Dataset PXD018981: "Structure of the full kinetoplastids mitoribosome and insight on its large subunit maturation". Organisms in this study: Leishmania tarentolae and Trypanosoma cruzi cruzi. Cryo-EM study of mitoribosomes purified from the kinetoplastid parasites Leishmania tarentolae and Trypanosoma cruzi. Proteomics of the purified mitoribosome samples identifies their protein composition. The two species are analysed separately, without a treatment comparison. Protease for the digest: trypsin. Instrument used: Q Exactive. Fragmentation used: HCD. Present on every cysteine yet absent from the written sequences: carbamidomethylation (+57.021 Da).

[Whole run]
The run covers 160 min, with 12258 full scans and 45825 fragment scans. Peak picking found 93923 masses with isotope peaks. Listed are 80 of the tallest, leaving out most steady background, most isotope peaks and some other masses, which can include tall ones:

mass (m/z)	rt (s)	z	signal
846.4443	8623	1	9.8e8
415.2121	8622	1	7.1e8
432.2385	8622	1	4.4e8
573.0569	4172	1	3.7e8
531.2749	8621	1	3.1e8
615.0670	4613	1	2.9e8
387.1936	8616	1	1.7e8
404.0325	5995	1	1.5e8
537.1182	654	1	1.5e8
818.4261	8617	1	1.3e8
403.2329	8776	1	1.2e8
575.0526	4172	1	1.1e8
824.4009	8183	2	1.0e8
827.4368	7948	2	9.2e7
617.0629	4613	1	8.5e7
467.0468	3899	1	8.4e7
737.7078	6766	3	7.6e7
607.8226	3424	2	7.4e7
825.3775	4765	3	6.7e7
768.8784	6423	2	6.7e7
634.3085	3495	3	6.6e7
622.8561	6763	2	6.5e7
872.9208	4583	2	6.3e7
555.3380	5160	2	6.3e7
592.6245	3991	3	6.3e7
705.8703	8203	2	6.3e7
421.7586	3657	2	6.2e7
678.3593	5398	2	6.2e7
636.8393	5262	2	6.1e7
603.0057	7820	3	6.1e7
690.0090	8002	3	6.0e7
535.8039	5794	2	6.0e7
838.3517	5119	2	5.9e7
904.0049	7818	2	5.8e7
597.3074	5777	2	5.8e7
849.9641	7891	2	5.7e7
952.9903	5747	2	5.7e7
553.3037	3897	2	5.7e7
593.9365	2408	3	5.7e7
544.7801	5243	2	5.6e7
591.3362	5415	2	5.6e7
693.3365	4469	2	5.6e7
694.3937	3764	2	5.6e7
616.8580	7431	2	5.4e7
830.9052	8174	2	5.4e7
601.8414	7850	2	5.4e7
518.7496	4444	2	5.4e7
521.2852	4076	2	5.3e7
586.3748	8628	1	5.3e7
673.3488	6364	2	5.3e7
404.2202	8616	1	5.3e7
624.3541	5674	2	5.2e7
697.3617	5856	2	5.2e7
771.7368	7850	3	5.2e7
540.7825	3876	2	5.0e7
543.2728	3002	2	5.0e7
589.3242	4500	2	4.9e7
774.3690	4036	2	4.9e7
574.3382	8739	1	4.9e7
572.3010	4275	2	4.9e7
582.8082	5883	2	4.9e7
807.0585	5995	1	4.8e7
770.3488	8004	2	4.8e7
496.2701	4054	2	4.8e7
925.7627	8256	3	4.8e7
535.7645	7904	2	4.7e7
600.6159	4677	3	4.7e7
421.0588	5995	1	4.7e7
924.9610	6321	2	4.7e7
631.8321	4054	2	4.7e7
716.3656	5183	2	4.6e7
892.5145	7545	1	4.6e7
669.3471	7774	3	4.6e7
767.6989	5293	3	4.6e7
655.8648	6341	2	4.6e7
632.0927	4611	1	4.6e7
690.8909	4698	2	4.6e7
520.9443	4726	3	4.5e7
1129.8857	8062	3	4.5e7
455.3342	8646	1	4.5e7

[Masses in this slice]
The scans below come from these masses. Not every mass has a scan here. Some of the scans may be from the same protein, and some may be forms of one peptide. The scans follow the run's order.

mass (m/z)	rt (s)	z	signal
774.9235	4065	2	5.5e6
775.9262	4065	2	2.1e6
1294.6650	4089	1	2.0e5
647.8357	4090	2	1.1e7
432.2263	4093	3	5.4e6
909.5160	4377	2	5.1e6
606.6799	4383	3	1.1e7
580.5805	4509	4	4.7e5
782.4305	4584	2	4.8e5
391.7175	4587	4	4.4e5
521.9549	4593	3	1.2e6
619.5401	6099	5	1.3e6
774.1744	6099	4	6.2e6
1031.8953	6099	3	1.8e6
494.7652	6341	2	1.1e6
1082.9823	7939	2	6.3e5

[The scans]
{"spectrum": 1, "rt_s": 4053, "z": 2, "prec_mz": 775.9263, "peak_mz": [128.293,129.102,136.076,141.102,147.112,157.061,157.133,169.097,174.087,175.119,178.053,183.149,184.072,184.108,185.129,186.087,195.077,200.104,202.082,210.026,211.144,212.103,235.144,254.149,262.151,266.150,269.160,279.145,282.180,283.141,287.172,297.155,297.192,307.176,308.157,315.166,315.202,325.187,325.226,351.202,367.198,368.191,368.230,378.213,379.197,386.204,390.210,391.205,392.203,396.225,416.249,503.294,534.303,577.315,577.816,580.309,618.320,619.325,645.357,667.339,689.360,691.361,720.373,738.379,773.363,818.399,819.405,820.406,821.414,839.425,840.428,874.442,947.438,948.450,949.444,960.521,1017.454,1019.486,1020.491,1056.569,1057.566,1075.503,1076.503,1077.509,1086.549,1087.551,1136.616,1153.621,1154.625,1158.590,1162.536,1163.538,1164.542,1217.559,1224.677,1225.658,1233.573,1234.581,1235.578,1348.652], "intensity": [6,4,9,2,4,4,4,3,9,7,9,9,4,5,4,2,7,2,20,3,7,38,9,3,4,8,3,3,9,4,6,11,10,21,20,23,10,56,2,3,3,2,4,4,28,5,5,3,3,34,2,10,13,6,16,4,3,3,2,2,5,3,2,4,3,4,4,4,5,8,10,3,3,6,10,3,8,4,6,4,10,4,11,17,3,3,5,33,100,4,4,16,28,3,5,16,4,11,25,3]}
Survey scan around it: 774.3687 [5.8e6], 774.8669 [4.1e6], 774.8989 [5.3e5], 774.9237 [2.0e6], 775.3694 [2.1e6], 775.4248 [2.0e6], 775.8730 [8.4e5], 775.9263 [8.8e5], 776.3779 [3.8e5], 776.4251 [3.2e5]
Hits:
* NPLAPPATAAASATPAK picked at isotope +2 (almost certain)
Assigned peaks:
1154.625 → y13 isotope
325.187 → b3
212.103 → b2
396.225 → b4
1153.621 → y13
379.197 → b4-NH3
315.166 → int. ATAA
307.176 → b3-H2O
308.157 → b3-NH3
577.816 → y13++ isotope
315.202 → y3
1057.566 → y12 isotope
297.192 → a3
282.180 → int. PLA
266.150 → int. APP
195.077 → b2-NH3
577.315 → y13++
184.108 → a2
1056.569 → y12
368.230 → a4
378.213 → b4-H2O
147.112 → y1
129.102 → y1-H2O
367.198 → int. PPAT
416.249 → y4
645.357 → y7

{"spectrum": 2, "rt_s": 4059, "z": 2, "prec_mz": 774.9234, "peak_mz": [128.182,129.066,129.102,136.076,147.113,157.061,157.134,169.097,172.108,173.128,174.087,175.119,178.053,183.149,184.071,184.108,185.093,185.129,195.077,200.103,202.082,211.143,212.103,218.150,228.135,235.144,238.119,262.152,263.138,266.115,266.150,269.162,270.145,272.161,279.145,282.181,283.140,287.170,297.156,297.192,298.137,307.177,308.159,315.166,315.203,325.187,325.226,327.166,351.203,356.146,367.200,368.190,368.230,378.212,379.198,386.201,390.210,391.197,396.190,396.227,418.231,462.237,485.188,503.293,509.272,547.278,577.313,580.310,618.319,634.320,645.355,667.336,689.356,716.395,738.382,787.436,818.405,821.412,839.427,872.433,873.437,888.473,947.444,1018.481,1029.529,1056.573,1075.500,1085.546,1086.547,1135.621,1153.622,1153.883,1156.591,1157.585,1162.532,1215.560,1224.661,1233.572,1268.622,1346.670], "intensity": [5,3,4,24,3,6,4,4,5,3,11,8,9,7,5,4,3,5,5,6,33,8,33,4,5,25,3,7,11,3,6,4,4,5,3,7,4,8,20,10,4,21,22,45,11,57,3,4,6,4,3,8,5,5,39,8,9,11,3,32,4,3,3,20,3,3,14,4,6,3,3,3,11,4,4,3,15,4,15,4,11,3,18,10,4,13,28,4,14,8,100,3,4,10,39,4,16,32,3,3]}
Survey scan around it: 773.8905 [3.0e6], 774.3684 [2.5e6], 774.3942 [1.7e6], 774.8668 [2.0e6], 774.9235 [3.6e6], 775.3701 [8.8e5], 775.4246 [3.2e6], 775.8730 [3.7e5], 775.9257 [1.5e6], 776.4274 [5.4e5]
Hits:
* NPLAPPATAAASATPAK (almost certain)
Assigned peaks:
1153.622 → y13
325.187 → b3
379.198 → b4-NH3
212.103 → b2
396.227 → b4
308.159 → b3-NH3
307.177 → b3-H2O
1224.661 → y14
577.313 → y13++
1056.573 → y12
315.203 → y3
297.192 → a3
1135.621 → y13-H2O
282.181 → int. PLA
266.150 → int. APP
368.230 → a4
195.077 → b2-NH3
378.212 → b4-H2O
716.395 → y8
270.145 → int. PAT
184.108 → a2
218.150 → y2
129.102 → y1-H2O
509.272 → int. PPATAA
645.355 → y7
787.436 → y9
147.113 → y1
367.200 → int. PPAT
888.473 → y10
Likely also present: NSLASGAEEADIQSR, charge 2, m/z 774.37; its peaks: y1 175.119, b2 202.082, y2 262.152, b3 315.166, b4 386.201, y3 390.210, y4 503.293, y5 618.319, y6 689.356, y7 818.405, y8 947.444, y9 1018.481, y10 1075.500, y11 1162.532, y12 1233.572

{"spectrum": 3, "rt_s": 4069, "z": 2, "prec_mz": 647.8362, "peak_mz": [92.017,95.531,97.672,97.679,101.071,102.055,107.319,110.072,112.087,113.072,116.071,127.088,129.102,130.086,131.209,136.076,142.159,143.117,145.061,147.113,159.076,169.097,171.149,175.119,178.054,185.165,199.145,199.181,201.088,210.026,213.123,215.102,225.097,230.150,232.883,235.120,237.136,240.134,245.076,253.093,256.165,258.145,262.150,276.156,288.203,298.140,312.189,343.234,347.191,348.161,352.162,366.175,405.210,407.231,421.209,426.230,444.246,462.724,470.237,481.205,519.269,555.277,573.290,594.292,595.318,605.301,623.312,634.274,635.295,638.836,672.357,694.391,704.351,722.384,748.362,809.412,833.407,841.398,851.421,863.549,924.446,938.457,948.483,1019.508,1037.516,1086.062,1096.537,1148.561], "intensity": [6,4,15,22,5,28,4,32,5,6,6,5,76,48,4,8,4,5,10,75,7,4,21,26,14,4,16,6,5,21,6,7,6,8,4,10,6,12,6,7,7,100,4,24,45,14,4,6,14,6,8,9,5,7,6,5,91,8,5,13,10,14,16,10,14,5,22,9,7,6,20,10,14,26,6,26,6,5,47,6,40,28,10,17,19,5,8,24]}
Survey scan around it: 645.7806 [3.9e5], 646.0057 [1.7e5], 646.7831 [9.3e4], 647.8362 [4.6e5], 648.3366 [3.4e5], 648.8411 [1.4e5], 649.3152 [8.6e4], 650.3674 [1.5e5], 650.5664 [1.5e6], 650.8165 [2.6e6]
Hits:
* SGLLDHVEPAEK (almost certain)
Assigned peaks:
258.145 → b3
444.246 → y4
129.102 → y1-H2O
147.113 → y1
130.086 → y1-NH3
851.421 → b8
924.446 → y8
110.072 → imm(H)
102.055 → imm(E)
722.384 → b7
809.412 → y7
276.156 → y2
1148.561 → b11
623.312 → b6
672.357 → y6
1037.516 → y9
1019.508 → b10
573.290 → y5
595.318 → y11-H2O++
298.140 → int. EPA
347.191 → y3
555.277 → y5-H2O
481.205 → int. DHVE
240.134 → b3-H2O
519.269 → y9++
145.061 → b2
694.391 → a7
948.483 → b9
366.175 → int. LDH
352.162 → int. DHV
462.724 → y8++
230.150 → a3
253.093 → int. DH
237.136 → int. HV
638.836 → prec-H2O++
225.097 → int. DH-CO
833.407 → b8-H2O
426.230 → y4-H2O
405.210 → y7++
605.301 → b6-H2O
201.088 → int. AE
169.097 → int. PA

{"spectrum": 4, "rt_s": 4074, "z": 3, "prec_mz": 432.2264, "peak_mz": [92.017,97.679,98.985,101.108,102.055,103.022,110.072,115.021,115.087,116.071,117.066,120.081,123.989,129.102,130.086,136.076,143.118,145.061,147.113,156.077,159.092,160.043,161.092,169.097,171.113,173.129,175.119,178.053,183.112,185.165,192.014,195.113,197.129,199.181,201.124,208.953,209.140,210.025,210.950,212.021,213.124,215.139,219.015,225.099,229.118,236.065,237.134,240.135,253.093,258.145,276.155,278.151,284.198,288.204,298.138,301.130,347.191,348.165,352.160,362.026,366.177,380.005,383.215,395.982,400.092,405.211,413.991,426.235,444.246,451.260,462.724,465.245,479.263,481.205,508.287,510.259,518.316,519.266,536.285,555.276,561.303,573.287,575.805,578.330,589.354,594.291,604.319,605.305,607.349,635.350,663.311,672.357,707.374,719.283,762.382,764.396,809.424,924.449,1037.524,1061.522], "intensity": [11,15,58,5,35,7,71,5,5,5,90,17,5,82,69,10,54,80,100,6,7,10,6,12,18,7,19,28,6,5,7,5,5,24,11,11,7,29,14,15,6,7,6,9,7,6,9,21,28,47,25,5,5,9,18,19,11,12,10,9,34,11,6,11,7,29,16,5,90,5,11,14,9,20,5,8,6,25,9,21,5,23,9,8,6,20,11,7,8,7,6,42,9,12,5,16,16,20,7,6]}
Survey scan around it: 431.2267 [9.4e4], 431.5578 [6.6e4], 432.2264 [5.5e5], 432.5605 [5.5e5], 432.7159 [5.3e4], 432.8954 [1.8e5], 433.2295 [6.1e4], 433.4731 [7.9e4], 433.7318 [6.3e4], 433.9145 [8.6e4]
Same neutral mass as scan 3, in a different charge state and at about the same time. Recurring here: that scan's y4, y5, y6, y7++, y8, y8++, y9 and y9++.
Hits:
* SGLLDHVEPAEK (almost certain)
Assigned peaks:
147.113 → y1
117.066 → a2
444.246 → y4
129.102 → y1-H2O
145.061 → b2
110.072 → imm(H)
130.086 → y1-NH3
143.118 → int. GL-CO
258.145 → b3
672.357 → y6
102.055 → imm(E)
366.177 → int. LDH
405.211 → y7++
253.093 → int. DH
276.155 → y2
519.266 → y9++
573.287 → y5
240.135 → b3-H2O
555.276 → y5-H2O
924.449 → y8
481.205 → int. DHVE
298.138 → int. EPA
171.113 → int. GL
465.245 → int. LDHV
169.097 → int. PA
604.319 → y11++
462.724 → y8++
347.191 → y3
201.124 → int. LD-CO
352.160 → int. DHV
225.099 → int. DH-CO
237.134 → int. HV
575.805 → y10++
479.263 → int. LLDH
510.259 → b10++
229.118 → int. LD
605.305 → b6-H2O
1037.524 → y9
209.140 → int. HV-CO
284.198 → int. GLL
426.235 → y4-H2O
101.108 → imm(K)

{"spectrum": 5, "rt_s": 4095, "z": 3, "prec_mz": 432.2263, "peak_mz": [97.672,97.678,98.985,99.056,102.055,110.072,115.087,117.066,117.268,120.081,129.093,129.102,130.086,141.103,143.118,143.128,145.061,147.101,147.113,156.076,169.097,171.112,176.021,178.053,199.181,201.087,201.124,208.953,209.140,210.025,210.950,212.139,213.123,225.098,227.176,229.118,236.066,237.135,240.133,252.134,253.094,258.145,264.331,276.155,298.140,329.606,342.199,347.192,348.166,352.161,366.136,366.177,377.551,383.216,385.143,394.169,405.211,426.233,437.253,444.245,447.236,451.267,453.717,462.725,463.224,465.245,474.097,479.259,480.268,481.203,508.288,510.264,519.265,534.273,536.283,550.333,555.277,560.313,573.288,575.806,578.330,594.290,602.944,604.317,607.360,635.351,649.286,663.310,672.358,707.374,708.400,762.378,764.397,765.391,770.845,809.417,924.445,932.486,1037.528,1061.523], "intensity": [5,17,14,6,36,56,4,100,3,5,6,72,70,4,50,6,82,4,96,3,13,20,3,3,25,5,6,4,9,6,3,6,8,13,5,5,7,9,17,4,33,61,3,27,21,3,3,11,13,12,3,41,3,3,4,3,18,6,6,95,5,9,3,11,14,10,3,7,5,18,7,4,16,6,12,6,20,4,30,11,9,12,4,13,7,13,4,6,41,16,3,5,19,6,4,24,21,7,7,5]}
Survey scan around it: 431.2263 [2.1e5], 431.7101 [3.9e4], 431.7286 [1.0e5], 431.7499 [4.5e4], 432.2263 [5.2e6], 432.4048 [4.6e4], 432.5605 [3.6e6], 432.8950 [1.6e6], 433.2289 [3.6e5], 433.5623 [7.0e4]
Same precursor as scan 4 and at about the same time. The peaks in common include scan 4's y6, y7++, y8, y8++, y9, y9++, y10++ and y11++.
Hits:
* SGLLDHVEPAEK (almost certain)
Assigned peaks:
117.066 → a2
147.113 → y1
444.245 → y4
145.061 → b2
129.102 → y1-H2O
130.086 → y1-NH3
258.145 → b3
110.072 → imm(H)
143.118 → int. GL-CO
366.177 → int. LDH
672.358 → y6
102.055 → imm(E)
253.094 → int. DH
573.288 → y5
276.155 → y2
199.181 → int. LL-CO
809.417 → y7
924.445 → y8
298.140 → int. EPA
555.277 → y5-H2O
171.112 → int. GL
481.203 → int. DHVE
405.211 → y7++
240.133 → b3-H2O
519.265 → y9++
169.097 → int. PA
604.317 → y11++
225.098 → int. DH-CO
352.161 → int. DHV
462.725 → y8++
347.192 → y3
575.806 → y10++
465.245 → int. LDHV
209.140 → int. HV-CO
237.135 → int. HV
479.259 → int. LLDH
1037.528 → y9
201.124 → int. LD-CO
426.233 → y4-H2O
201.087 → int. AE
229.118 → int. LD
227.176 → int. LL
510.264 → b10++
141.103 → int. PA-CO
453.717 → y8-H2O++

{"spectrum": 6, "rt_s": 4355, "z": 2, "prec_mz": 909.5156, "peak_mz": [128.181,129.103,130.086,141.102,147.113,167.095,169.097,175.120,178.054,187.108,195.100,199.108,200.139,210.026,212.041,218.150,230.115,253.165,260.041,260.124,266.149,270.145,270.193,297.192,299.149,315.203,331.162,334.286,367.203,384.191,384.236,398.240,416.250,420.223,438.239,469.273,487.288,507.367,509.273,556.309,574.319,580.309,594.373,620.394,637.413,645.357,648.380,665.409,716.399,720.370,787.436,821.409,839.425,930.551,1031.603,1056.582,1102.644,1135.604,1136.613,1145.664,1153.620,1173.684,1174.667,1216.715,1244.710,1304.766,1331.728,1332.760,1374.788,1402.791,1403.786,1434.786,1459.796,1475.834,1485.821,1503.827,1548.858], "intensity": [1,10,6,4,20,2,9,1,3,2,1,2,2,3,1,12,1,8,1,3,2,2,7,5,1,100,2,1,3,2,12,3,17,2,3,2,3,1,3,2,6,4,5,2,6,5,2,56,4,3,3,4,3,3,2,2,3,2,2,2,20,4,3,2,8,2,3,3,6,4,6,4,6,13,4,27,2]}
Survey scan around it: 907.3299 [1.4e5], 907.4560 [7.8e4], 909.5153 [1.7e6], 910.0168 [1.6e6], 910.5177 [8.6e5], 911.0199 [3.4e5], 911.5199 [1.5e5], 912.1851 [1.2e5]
Compared with scan 2, the neutral mass is about 269.18 Da heavier. The peaks in common include scan 2's y1, y2, y3, y7, y8, y9, y12 and y13. Shifted by that mass: that scan's b3 to 594.373 (b5 here), b4 to 665.409 (b6 here).
Hits:
* IRNPLAPPATAAASATPAK (almost certain)
Assigned peaks:
315.203 → y3
665.409 → b6
1503.827 → b16
1153.620 → y13
147.113 → y1
416.250 → y4
1475.834 → a16
384.236 → b3
218.150 → y2
129.103 → y1-H2O
169.097 → int. AP
253.165 → b2-NH3
1244.710 → b13
270.193 → b2
1403.786 → b15 isotope
574.319 → y6
637.413 → a6
1374.788 → a15
130.086 → y1-NH3
594.373 → b5
297.192 → y3-H2O
645.357 → y7
1402.791 → b15
1485.821 → b16-H2O
141.102 → int. AP-CO
716.399 → y8
1434.786 → y16
1173.684 → b12
487.288 → y5
398.240 → y4-H2O
930.551 → b9
1102.644 → b11
260.124 → int. SAT
509.273 → int. PPATAA
787.436 → y9
438.239 → int. PPATA
200.139 → y2-H2O
1216.715 → a13
1031.603 → b10
648.380 → b6-NH3
1136.613 → y13-H2O isotope
1135.604 → y13-H2O
1056.582 → y12
469.273 → y5-H2O
331.162 → int. ASAT
270.145 → int. PAT
266.149 → int. APP
199.108 → int. TP
556.309 → y6-H2O
230.115 → int. AAS

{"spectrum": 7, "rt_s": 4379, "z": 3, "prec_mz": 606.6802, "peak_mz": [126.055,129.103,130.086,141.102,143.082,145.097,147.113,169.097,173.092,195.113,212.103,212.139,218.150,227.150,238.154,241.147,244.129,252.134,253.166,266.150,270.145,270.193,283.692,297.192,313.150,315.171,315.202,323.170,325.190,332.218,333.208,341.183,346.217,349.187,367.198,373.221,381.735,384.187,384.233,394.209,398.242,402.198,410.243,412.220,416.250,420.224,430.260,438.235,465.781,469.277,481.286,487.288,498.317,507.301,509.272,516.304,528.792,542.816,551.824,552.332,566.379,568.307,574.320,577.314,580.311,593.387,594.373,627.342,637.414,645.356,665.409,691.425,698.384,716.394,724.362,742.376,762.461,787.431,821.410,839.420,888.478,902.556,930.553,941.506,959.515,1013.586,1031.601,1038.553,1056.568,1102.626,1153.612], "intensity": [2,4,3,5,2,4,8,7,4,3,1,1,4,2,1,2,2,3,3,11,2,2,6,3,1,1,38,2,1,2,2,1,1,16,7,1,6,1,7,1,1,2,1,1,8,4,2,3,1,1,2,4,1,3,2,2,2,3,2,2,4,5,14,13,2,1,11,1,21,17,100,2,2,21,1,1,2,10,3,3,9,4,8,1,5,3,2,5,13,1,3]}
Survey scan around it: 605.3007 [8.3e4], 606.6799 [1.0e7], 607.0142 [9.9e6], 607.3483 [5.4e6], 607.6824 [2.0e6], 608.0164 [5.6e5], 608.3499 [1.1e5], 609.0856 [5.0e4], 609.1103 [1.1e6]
The same neutral mass as scan 6, at another charge and at about the same time. The peaks in common include that scan's y4, y5, y6, y7, y8, y9, y12 and y13.
Hits:
* IRNPLAPPATAAASATPAK (almost certain)
Assigned peaks:
665.409 → b6
315.202 → y3
637.414 → a6
716.394 → y8
645.356 → y7
574.320 → y6
577.314 → y13++
1056.568 → y12
266.150 → int. APP
594.373 → b5
787.431 → y9
888.478 → y10
147.113 → y1
416.250 → y4
930.553 → b9
384.233 → b3
367.198 → int. PPAT
169.097 → int. AP
381.735 → b7++
959.515 → y11
1038.553 → y12-H2O
141.102 → int. AP-CO
568.307 → y13-H2O++
487.288 → y5
218.150 → y2
145.097 → int. AT-CO
566.379 → a5
129.103 → y1-H2O
173.092 → int. AT
902.556 → a9
542.816 → b11-H2O++
252.134 → int. PAT-H2O
130.086 → y1-NH3
297.192 → y3-H2O
438.235 → int. PPATA
507.301 → b10-H2O++
253.166 → b2-NH3
195.113 → int. PP
1153.612 → y13
1013.586 → b10-H2O
270.145 → int. PAT
509.272 → int. PPATAA
516.304 → b10++
1031.601 → b10
270.193 → b2
143.082 → int. AA
244.129 → int. ATA
698.384 → y8-H2O
430.260 → b8++
333.208 → b6++
481.286 → b4
762.461 → b7
551.824 → b11++
528.792 → y12++
241.147 → b4++
469.277 → y5-H2O
212.103 → int. NP
325.190 → int. NPL
373.221 → b7-NH3++
627.342 → y7-H2O
465.781 → b9++
412.220 → int. PATAA
941.506 → y11-H2O
398.242 → y4-H2O
341.183 → int. PATA

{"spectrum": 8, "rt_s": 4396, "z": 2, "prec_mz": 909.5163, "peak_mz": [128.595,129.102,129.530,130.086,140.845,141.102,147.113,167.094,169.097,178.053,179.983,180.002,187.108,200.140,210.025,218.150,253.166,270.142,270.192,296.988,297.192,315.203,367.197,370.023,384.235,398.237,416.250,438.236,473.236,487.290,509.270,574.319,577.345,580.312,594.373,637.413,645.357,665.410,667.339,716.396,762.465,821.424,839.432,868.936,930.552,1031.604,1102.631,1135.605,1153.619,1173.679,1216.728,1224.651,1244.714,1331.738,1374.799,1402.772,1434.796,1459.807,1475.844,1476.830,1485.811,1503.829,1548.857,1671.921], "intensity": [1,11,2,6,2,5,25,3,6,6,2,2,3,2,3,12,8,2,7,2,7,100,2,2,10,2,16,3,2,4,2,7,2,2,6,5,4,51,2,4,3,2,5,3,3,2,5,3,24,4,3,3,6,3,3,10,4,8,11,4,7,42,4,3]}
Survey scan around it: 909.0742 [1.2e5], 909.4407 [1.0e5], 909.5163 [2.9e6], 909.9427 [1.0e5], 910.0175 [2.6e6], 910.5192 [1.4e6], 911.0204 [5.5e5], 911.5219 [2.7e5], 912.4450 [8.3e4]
Same neutral mass as scan 7, at another charge and at about the same time. Recurring here: that scan's y2, y3, y4, y5, y6, y7, y8 and y13.
Hits:
* IRNPLAPPATAAASATPAK (almost certain)
Assigned peaks:
315.203 → y3
665.410 → b6
1503.829 → b16
147.113 → y1
1153.619 → y13
416.250 → y4
218.150 → y2
129.102 → y1-H2O
1402.772 → b15
384.235 → b3
253.166 → b2-NH3
574.319 → y6
297.192 → y3-H2O
270.192 → b2
1485.811 → b16-H2O
594.373 → b5
169.097 → int. AP
1244.714 → b13
130.086 → y1-NH3
637.413 → a6
141.102 → int. AP-CO
1102.631 → b11
487.290 → y5
1434.796 → y16
1548.857 → y17
645.357 → y7
1173.679 → b12
716.396 → y8
930.552 → b9
1135.605 → y13-H2O
762.465 → b7
1331.738 → b14
1671.921 → b18
1224.651 → y14
438.236 → int. PPATA
1031.604 → b10
200.140 → y2-H2O
577.345 → b5-NH3
398.237 → y4-H2O
509.270 → int. PPATAA
367.197 → int. PPAT

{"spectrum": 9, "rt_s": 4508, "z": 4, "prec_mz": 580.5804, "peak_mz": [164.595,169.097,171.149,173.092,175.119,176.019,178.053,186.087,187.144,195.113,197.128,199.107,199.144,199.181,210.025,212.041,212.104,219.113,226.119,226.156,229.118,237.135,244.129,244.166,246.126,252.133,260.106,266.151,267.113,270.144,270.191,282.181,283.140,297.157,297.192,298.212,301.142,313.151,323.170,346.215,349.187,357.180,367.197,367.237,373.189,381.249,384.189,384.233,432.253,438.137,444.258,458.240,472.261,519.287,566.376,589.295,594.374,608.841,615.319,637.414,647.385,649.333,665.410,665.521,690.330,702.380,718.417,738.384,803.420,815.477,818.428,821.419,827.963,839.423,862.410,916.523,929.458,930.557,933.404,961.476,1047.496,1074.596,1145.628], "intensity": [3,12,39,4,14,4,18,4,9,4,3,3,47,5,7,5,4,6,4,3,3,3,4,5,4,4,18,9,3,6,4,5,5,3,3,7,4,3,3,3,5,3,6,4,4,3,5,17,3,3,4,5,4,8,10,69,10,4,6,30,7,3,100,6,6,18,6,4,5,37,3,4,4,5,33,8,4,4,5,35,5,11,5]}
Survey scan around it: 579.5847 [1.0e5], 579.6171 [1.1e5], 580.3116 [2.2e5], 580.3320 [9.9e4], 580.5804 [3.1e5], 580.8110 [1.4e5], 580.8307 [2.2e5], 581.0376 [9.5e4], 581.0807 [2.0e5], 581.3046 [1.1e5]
Hits:
* IRNPLAPPATAAASATPAKSGSLR picked at isotope +1 (almost certain)
Assigned peaks:
665.410 → b6
815.477 → y8
637.414 → a6
384.233 → b3
175.119 → y1
1074.596 → y11
594.374 → b5
566.376 → a5
266.151 → int. APP
519.287 → y5
916.523 → y9
647.385 → y6
367.197 → int. PPAT
270.144 → int. PAT
718.417 → y7
282.181 → int. PLA
1145.628 → y12
930.557 → b9
226.119 → int. ATA-H2O
244.129 → int. ATA
252.133 → int. PAT-H2O
827.963 → b18-NH3++
608.841 → y13++
270.191 → b2
357.180 → int. SATP
297.192 → int. PAK
432.253 → y4

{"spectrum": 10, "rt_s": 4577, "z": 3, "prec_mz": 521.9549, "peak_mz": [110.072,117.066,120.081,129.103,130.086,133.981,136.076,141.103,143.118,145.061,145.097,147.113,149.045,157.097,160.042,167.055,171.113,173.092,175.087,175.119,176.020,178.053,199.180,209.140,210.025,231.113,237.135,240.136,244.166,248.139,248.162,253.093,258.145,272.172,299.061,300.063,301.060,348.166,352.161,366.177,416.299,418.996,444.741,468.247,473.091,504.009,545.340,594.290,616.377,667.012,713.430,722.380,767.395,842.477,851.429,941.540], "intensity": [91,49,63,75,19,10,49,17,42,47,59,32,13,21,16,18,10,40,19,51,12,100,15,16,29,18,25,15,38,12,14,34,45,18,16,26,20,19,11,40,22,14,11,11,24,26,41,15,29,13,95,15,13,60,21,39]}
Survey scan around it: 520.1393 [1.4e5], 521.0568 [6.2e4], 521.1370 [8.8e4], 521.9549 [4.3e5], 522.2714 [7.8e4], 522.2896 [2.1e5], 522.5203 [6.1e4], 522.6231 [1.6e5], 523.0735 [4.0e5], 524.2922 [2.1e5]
Relative to scan 3, this peptide measures about 269.19 Da heavier. The peaks in common include that scan's b2, b3, b7 and b8. Moved by the same mass: that scan's y1 to 416.299 (y3 here), y2 to 545.340 (y4 here), y3 to 616.377 (y5 here), y4 to 713.430 (y6 here), y5 to 842.477 (y7 here).
Hits:
* SGLLDHVEPAEKIR (almost certain)
Assigned peaks:
713.430 → y6
110.072 → imm(H)
842.477 → y7
175.119 → y1
117.066 → a2
145.061 → b2
258.145 → b3
545.340 → y4
366.177 → int. LDH
941.540 → y8
616.377 → y5
416.299 → y3
851.429 → b8
240.136 → b3-H2O
722.380 → b7
352.161 → int. DHV
468.247 → b5-H2O

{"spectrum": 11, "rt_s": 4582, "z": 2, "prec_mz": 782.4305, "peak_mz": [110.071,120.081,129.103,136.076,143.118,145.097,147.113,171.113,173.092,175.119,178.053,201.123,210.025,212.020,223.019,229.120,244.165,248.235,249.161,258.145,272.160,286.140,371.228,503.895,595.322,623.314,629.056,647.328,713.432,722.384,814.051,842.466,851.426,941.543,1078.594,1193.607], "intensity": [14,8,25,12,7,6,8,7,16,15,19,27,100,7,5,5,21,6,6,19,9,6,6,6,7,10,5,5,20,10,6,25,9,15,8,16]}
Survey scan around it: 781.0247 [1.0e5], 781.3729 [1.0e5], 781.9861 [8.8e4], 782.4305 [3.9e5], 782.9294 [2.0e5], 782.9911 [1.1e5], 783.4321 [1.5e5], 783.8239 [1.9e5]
The same neutral mass as scan 10, in a different charge state and at about the same time. Shared peaks include that scan's b3, b7, b8, y1, y6, y7 and y8.
Hits:
* SGLLDHVEPAEKIR (almost certain)
Assigned peaks:
842.466 → y7
713.432 → y6
258.145 → b3
941.543 → y8
175.119 → y1
110.071 → imm(H)
722.384 → b7
623.314 → b6
851.426 → b8
1078.594 → y9
595.322 → a6
371.228 → b4

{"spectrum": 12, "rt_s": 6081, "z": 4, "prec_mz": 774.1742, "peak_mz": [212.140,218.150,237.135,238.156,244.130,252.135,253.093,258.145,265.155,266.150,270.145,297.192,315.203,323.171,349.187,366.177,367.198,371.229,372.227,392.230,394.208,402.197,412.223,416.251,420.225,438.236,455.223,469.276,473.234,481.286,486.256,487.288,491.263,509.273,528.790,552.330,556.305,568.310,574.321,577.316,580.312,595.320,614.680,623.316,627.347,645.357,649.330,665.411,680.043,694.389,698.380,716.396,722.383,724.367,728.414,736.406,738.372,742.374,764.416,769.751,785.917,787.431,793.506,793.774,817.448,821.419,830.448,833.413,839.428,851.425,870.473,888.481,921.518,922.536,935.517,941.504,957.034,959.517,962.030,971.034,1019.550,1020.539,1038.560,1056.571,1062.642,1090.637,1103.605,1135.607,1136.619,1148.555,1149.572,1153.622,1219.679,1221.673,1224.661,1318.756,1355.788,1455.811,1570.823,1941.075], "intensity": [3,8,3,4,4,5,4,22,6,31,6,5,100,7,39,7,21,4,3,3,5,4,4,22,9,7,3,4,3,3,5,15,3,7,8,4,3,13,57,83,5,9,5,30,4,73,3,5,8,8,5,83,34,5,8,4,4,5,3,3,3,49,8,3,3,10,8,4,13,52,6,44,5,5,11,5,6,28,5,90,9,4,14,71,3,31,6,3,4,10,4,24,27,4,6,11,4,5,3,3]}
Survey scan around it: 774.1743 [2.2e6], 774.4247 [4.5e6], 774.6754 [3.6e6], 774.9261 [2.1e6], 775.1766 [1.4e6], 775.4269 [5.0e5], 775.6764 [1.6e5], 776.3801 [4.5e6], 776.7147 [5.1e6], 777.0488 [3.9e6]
Against scan 7, this peptide measures about 1275.65 Da heavier. The peaks in common include scan 7's y8, y9, y10, y11, y12, y12++, y13 and y13++. Shifted by that mass, divided by the ion's charge: that scan's b6 to 1941.075 (b18 here), b6++ to 971.034 (b18++ here), b7++ to 1019.550 (b19++ here), b9++ to 1103.605 (b21++ here).
Hits:
* SGLLDHVEPAEKIRNPLAPPATAAASATPAK (almost certain)
Assigned peaks:
315.203 → y3
971.034 → b18++
577.316 → y13++
716.396 → y8
645.357 → y7
1056.571 → y12
574.321 → y6
851.425 → b8
787.431 → y9
888.481 → y10
722.383 → b7
266.150 → int. APP
623.316 → b6
959.517 → y11
1153.622 → y13
416.251 → y4
258.145 → b3
367.198 → int. PPAT
487.288 → y5
1038.560 → y12-H2O
568.310 → y13-H2O++
935.517 → b17++
1148.555 → b11
1019.550 → b19++
595.320 → a6
680.043 → b19+++
218.150 → y2
694.389 → a7
830.448 → b15++
528.790 → y12++
438.236 → int. PPATA
366.177 → int. LDH
509.273 → int. PPATAA
270.145 → int. PAT
870.473 → y10-H2O
1224.661 → y14
1103.605 → b21++
486.256 → b5
252.135 → int. PAT-H2O
698.380 → y8-H2O
941.504 → y11-H2O
297.192 → y3-H2O
962.030 → b18-H2O++
627.347 → y7-H2O
244.130 → int. ATA
412.223 → int. PATAA
371.229 → b4
833.413 → b8-H2O
1136.619 → y13-H2O isotope
469.276 → y5-H2O
253.093 → int. DH
1941.075 → b18
481.286 → int. IRNP
556.305 → y6-H2O
237.135 → int. HV
769.751 → b22+++
764.416 → b14-H2O++
1135.607 → y13-H2O

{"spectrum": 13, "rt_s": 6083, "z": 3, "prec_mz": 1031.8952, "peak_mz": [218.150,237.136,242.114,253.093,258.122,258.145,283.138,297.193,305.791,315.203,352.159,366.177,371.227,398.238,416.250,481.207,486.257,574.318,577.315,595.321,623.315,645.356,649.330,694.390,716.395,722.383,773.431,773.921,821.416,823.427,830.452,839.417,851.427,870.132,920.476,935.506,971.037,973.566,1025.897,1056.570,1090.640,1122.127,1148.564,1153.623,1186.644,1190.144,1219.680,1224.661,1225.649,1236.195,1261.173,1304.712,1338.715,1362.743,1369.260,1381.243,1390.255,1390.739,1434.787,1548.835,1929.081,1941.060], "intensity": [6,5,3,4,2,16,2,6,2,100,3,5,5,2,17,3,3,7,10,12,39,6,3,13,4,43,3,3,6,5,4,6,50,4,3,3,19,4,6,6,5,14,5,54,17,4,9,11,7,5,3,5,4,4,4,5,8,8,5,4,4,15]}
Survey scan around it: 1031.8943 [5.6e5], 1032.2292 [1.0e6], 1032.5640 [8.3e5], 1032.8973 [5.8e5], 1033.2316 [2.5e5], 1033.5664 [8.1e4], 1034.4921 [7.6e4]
Same neutral mass as scan 12, in a different charge state and at about the same time. The peaks in common include scan 12's y4, y6, y7, y8, y12, y13, y13++ and y14.
Hits:
* SGLLDHVEPAEKIRNPLAPPATAAASATPAK (almost certain)
Assigned peaks:
315.203 → y3
1153.623 → y13
851.427 → b8
722.383 → b7
623.315 → b6
971.037 → b18++
416.250 → y4
1186.644 → y24++
258.145 → b3
1941.060 → b18
1122.127 → y23++
694.390 → a7
595.321 → a6
1224.661 → y14
577.315 → y13++
1390.255 → b28++
574.318 → y6
1025.897 → prec-H2O+++
297.193 → y3-H2O
218.150 → y2
645.356 → y7
1056.570 → y12
371.227 → b4
1148.564 → b11
1434.787 → y16
237.136 → int. HV
823.427 → a8
1381.243 → b28-H2O++
1236.195 → y25++
1304.712 → y26++
366.177 → int. LDH
716.395 → y8
830.452 → b15++
973.566 → y20++
1548.835 → y17
1929.081 → y20-NH3
253.093 → int. DH
935.506 → b17++
773.431 → b14++
486.257 → b5
481.207 → int. DHVE
352.159 → int. DHV
398.238 → y4-H2O

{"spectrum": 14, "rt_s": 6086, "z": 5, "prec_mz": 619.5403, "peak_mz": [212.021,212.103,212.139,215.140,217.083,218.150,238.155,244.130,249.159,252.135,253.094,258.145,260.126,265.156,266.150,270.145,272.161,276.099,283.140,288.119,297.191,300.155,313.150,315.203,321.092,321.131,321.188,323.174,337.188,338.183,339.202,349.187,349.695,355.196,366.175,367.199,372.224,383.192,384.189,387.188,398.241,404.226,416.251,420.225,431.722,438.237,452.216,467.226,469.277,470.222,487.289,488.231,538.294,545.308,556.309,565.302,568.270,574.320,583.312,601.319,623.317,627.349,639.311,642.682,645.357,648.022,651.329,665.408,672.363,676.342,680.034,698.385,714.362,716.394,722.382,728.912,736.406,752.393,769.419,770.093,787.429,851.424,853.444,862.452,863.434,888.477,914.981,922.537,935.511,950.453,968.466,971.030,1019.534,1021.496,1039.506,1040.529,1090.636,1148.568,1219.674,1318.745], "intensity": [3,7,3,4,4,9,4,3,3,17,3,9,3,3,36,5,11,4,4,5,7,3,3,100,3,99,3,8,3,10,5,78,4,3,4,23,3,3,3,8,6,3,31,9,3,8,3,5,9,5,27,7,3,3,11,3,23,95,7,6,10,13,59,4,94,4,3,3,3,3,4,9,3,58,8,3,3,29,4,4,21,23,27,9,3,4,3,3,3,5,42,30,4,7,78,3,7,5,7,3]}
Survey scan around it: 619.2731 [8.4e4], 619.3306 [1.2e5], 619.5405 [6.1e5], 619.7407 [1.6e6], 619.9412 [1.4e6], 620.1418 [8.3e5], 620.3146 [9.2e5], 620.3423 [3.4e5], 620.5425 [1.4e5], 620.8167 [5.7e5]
The same neutral mass as scan 13, in a different charge state and at about the same time. Recurring here: that scan's b17++, b18++, y2, y3, y4, y6, y7 and y8.
Hits:
* SGLLDHVEPAEKIRNPLAPPATAAASATPAK (almost certain)
Assigned peaks:
315.203 → y3
574.320 → y6
645.357 → y7
716.394 → y8
266.150 → int. APP
416.251 → y4
971.030 → b18++
487.289 → y5
851.424 → b8
367.199 → int. PPAT
787.429 → y9
252.135 → int. PAT-H2O
627.349 → y7-H2O
556.309 → y6-H2O
623.317 → b6
698.385 → y8-H2O
258.145 → b3
218.150 → y2
469.277 → y5-H2O
438.237 → int. PPATA
722.382 → b7
297.191 → y3-H2O
212.103 → int. NP
398.241 → y4-H2O
270.145 → int. PAT
1148.568 → b11
349.695 → y8-H2O++
366.175 → int. LDH
769.419 → y9-H2O
888.477 → y10
680.034 → b19+++
253.094 → int. DH
337.188 → int. APPA
244.130 → int. ATA
260.126 → int. SAT
935.511 → b17++
Likely also present: SLADTLATEYR, charge 2, m/z 620.31; its peaks: b3 272.161, y2 338.183, b4 387.188, y3 467.226, b5 488.231, y4 568.270, b6 601.319, y5 639.311, y6 752.393, y7 853.444, y8 968.466, y9 1039.506

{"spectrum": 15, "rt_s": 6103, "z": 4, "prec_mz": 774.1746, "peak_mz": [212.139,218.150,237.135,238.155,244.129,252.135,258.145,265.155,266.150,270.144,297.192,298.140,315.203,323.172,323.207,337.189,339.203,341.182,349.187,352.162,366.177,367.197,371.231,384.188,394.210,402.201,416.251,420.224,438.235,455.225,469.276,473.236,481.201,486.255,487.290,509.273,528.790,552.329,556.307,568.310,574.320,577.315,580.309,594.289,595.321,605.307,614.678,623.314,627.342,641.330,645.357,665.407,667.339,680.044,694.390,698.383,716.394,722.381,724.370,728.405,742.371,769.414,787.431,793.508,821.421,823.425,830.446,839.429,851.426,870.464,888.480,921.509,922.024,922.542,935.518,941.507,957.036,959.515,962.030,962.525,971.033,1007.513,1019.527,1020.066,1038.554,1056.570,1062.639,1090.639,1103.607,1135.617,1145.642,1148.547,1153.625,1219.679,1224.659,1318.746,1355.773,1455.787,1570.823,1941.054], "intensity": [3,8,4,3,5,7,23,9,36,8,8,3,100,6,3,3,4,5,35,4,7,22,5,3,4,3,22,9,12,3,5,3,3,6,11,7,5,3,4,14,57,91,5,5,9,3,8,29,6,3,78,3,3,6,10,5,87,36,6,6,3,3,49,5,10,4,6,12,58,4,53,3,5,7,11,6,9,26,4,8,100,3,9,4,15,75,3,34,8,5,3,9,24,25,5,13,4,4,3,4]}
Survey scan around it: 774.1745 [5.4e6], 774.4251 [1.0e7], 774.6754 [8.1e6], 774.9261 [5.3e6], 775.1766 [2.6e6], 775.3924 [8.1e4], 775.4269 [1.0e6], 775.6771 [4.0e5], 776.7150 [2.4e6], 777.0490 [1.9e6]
Same precursor as scan 12 and at about the same time. The peaks in common include that scan's y9, y10, y11, y12, y12++, y13, y13++ and y14.
Hits:
* SGLLDHVEPAEKIRNPLAPPATAAASATPAK (almost certain)
Assigned peaks:
315.203 → y3
971.033 → b18++
577.315 → y13++
716.394 → y8
645.357 → y7
1056.570 → y12
851.426 → b8
574.320 → y6
888.480 → y10
787.431 → y9
722.381 → b7
266.150 → int. APP
623.314 → b6
959.515 → y11
1153.625 → y13
258.145 → b3
367.197 → int. PPAT
416.251 → y4
1038.554 → y12-H2O
568.310 → y13-H2O++
438.235 → int. PPATA
935.518 → b17++
487.290 → y5
694.390 → a7
595.321 → a6
1019.527 → b10
270.144 → int. PAT
962.525 → b18-NH3++
218.150 → y2
297.192 → y3-H2O
1103.607 → b21++
509.273 → int. PPATAA
366.177 → int. LDH
252.135 → int. PAT-H2O
486.255 → b5
680.044 → b19+++
941.507 → y11-H2O
830.446 → b15++
627.342 → y7-H2O
528.790 → y12++
698.383 → y8-H2O
1224.659 → y14
244.129 → int. ATA
1135.617 → y13-H2O
341.182 → int. PATA
371.231 → b4
469.276 → y5-H2O
870.464 → y10-H2O
237.135 → int. HV
962.030 → b18-H2O++
1941.054 → b18
352.162 → int. DHV
556.307 → y6-H2O
298.140 → int. EPA
481.201 → int. DHVE
769.414 → y9-H2O
337.189 → int. APPA
605.307 → b6-H2O

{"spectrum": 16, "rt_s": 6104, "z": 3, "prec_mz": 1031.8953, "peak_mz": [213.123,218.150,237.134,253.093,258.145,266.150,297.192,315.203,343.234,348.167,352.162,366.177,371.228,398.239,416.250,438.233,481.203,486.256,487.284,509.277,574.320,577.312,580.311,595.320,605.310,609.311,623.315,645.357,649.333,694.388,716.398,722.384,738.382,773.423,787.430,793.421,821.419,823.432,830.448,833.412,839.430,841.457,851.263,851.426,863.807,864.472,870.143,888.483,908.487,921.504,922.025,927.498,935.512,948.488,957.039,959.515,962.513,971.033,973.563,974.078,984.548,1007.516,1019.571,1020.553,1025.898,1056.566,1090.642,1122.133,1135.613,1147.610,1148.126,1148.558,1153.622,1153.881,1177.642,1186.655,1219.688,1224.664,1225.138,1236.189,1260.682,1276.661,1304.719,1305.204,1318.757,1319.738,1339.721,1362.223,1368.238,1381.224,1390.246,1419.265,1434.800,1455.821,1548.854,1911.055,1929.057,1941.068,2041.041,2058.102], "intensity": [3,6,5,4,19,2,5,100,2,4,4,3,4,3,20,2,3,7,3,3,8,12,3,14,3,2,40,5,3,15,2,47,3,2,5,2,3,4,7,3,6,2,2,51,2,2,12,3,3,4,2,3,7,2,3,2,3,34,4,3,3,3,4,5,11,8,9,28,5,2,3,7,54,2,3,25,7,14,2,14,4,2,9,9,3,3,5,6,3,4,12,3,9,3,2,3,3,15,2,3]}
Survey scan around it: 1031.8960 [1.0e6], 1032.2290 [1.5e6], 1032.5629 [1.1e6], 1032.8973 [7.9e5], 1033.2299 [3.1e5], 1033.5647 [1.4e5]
The same precursor as scan 13 and at about the same time. The peaks in common include that scan's y14, y16, y17, y20++, y23++, y24++, y25++ and y26++.
Hits:
* SGLLDHVEPAEKIRNPLAPPATAAASATPAK (almost certain)
Assigned peaks:
315.203 → y3
1153.622 → y13
851.426 → b8
722.384 → b7
623.315 → b6
971.033 → b18++
1122.133 → y23++
1186.655 → y24++
416.250 → y4
258.145 → b3
694.388 → a7
1941.068 → b18
1224.664 → y14
1236.189 → y25++
595.320 → a6
577.312 → y13++
1390.246 → b28++
1025.898 → prec-H2O+++
1304.719 → y26++
1434.800 → y16
574.320 → y6
1056.566 → y12
1148.558 → b11
486.256 → b5
935.512 → b17++
830.448 → b15++
218.150 → y2
1362.223 → y27++
645.357 → y7
1135.613 → y13-H2O
297.192 → y3-H2O
787.430 → y9
1339.721 → b27++
237.134 → int. HV
1260.682 → b25++
1019.571 → b19++
823.432 → a8
253.093 → int. DH
352.162 → int. DHV
371.228 → b4
973.563 → y20++
1381.224 → b28-H2O++
605.310 → b6-H2O
487.284 → y5
833.412 → b8-H2O
366.177 → int. LDH
888.483 → y10
398.239 → y4-H2O
1177.642 → y24-H2O++
962.513 → b18-NH3++
1319.738 → y15-H2O
481.203 → int. DHVE
1276.661 → b12
716.398 → y8
959.515 → y11
773.423 → b14++
1548.854 → y17
948.488 → b9
266.150 → int. APP
438.233 → int. PPATA
343.234 → a4

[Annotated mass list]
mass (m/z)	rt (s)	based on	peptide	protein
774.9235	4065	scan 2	NPLAPPATAAASATPAK	Uncharacterized protein (A0A640KHI2)
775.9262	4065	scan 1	NPLAPPATAAASATPAK picked at isotope +2	Uncharacterized protein (A0A640KHI2)
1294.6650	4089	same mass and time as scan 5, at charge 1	SGLLDHVEPAEK	Uncharacterized protein (A0A640KHI2)
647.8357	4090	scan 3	SGLLDHVEPAEK	Uncharacterized protein (A0A640KHI2)
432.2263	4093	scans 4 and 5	SGLLDHVEPAEK	Uncharacterized protein (A0A640KHI2)
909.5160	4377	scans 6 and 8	IRNPLAPPATAAASATPAK	Uncharacterized protein (A0A640KHI2)
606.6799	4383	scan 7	IRNPLAPPATAAASATPAK	Uncharacterized protein (A0A640KHI2)
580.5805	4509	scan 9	IRNPLAPPATAAASATPAKSGSLR picked at isotope +1	Uncharacterized protein (A0A640KHI2)
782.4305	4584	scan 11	SGLLDHVEPAEKIR	Uncharacterized protein (A0A640KHI2)
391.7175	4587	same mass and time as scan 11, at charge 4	SGLLDHVEPAEKIR	Uncharacterized protein (A0A640KHI2)
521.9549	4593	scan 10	SGLLDHVEPAEKIR	Uncharacterized protein (A0A640KHI2)
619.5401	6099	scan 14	SGLLDHVEPAEKIRNPLAPPATAAASATPAK	Uncharacterized protein (A0A640KHI2)
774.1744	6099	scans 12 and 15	SGLLDHVEPAEKIRNPLAPPATAAASATPAK	Uncharacterized protein (A0A640KHI2)
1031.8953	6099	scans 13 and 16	SGLLDHVEPAEKIRNPLAPPATAAASATPAK	Uncharacterized protein (A0A640KHI2)
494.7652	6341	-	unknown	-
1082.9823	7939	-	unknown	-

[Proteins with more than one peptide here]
- Scans 1, 2, 3, 4, 5, 6, 7, 8, 9, 10, 11, 12, 13, 14, 15 and 16: 6 peptides of Uncharacterized protein (LtaPh_1503300, A0A640KHI2). These scans cover residues 578-613 of its 799 residues.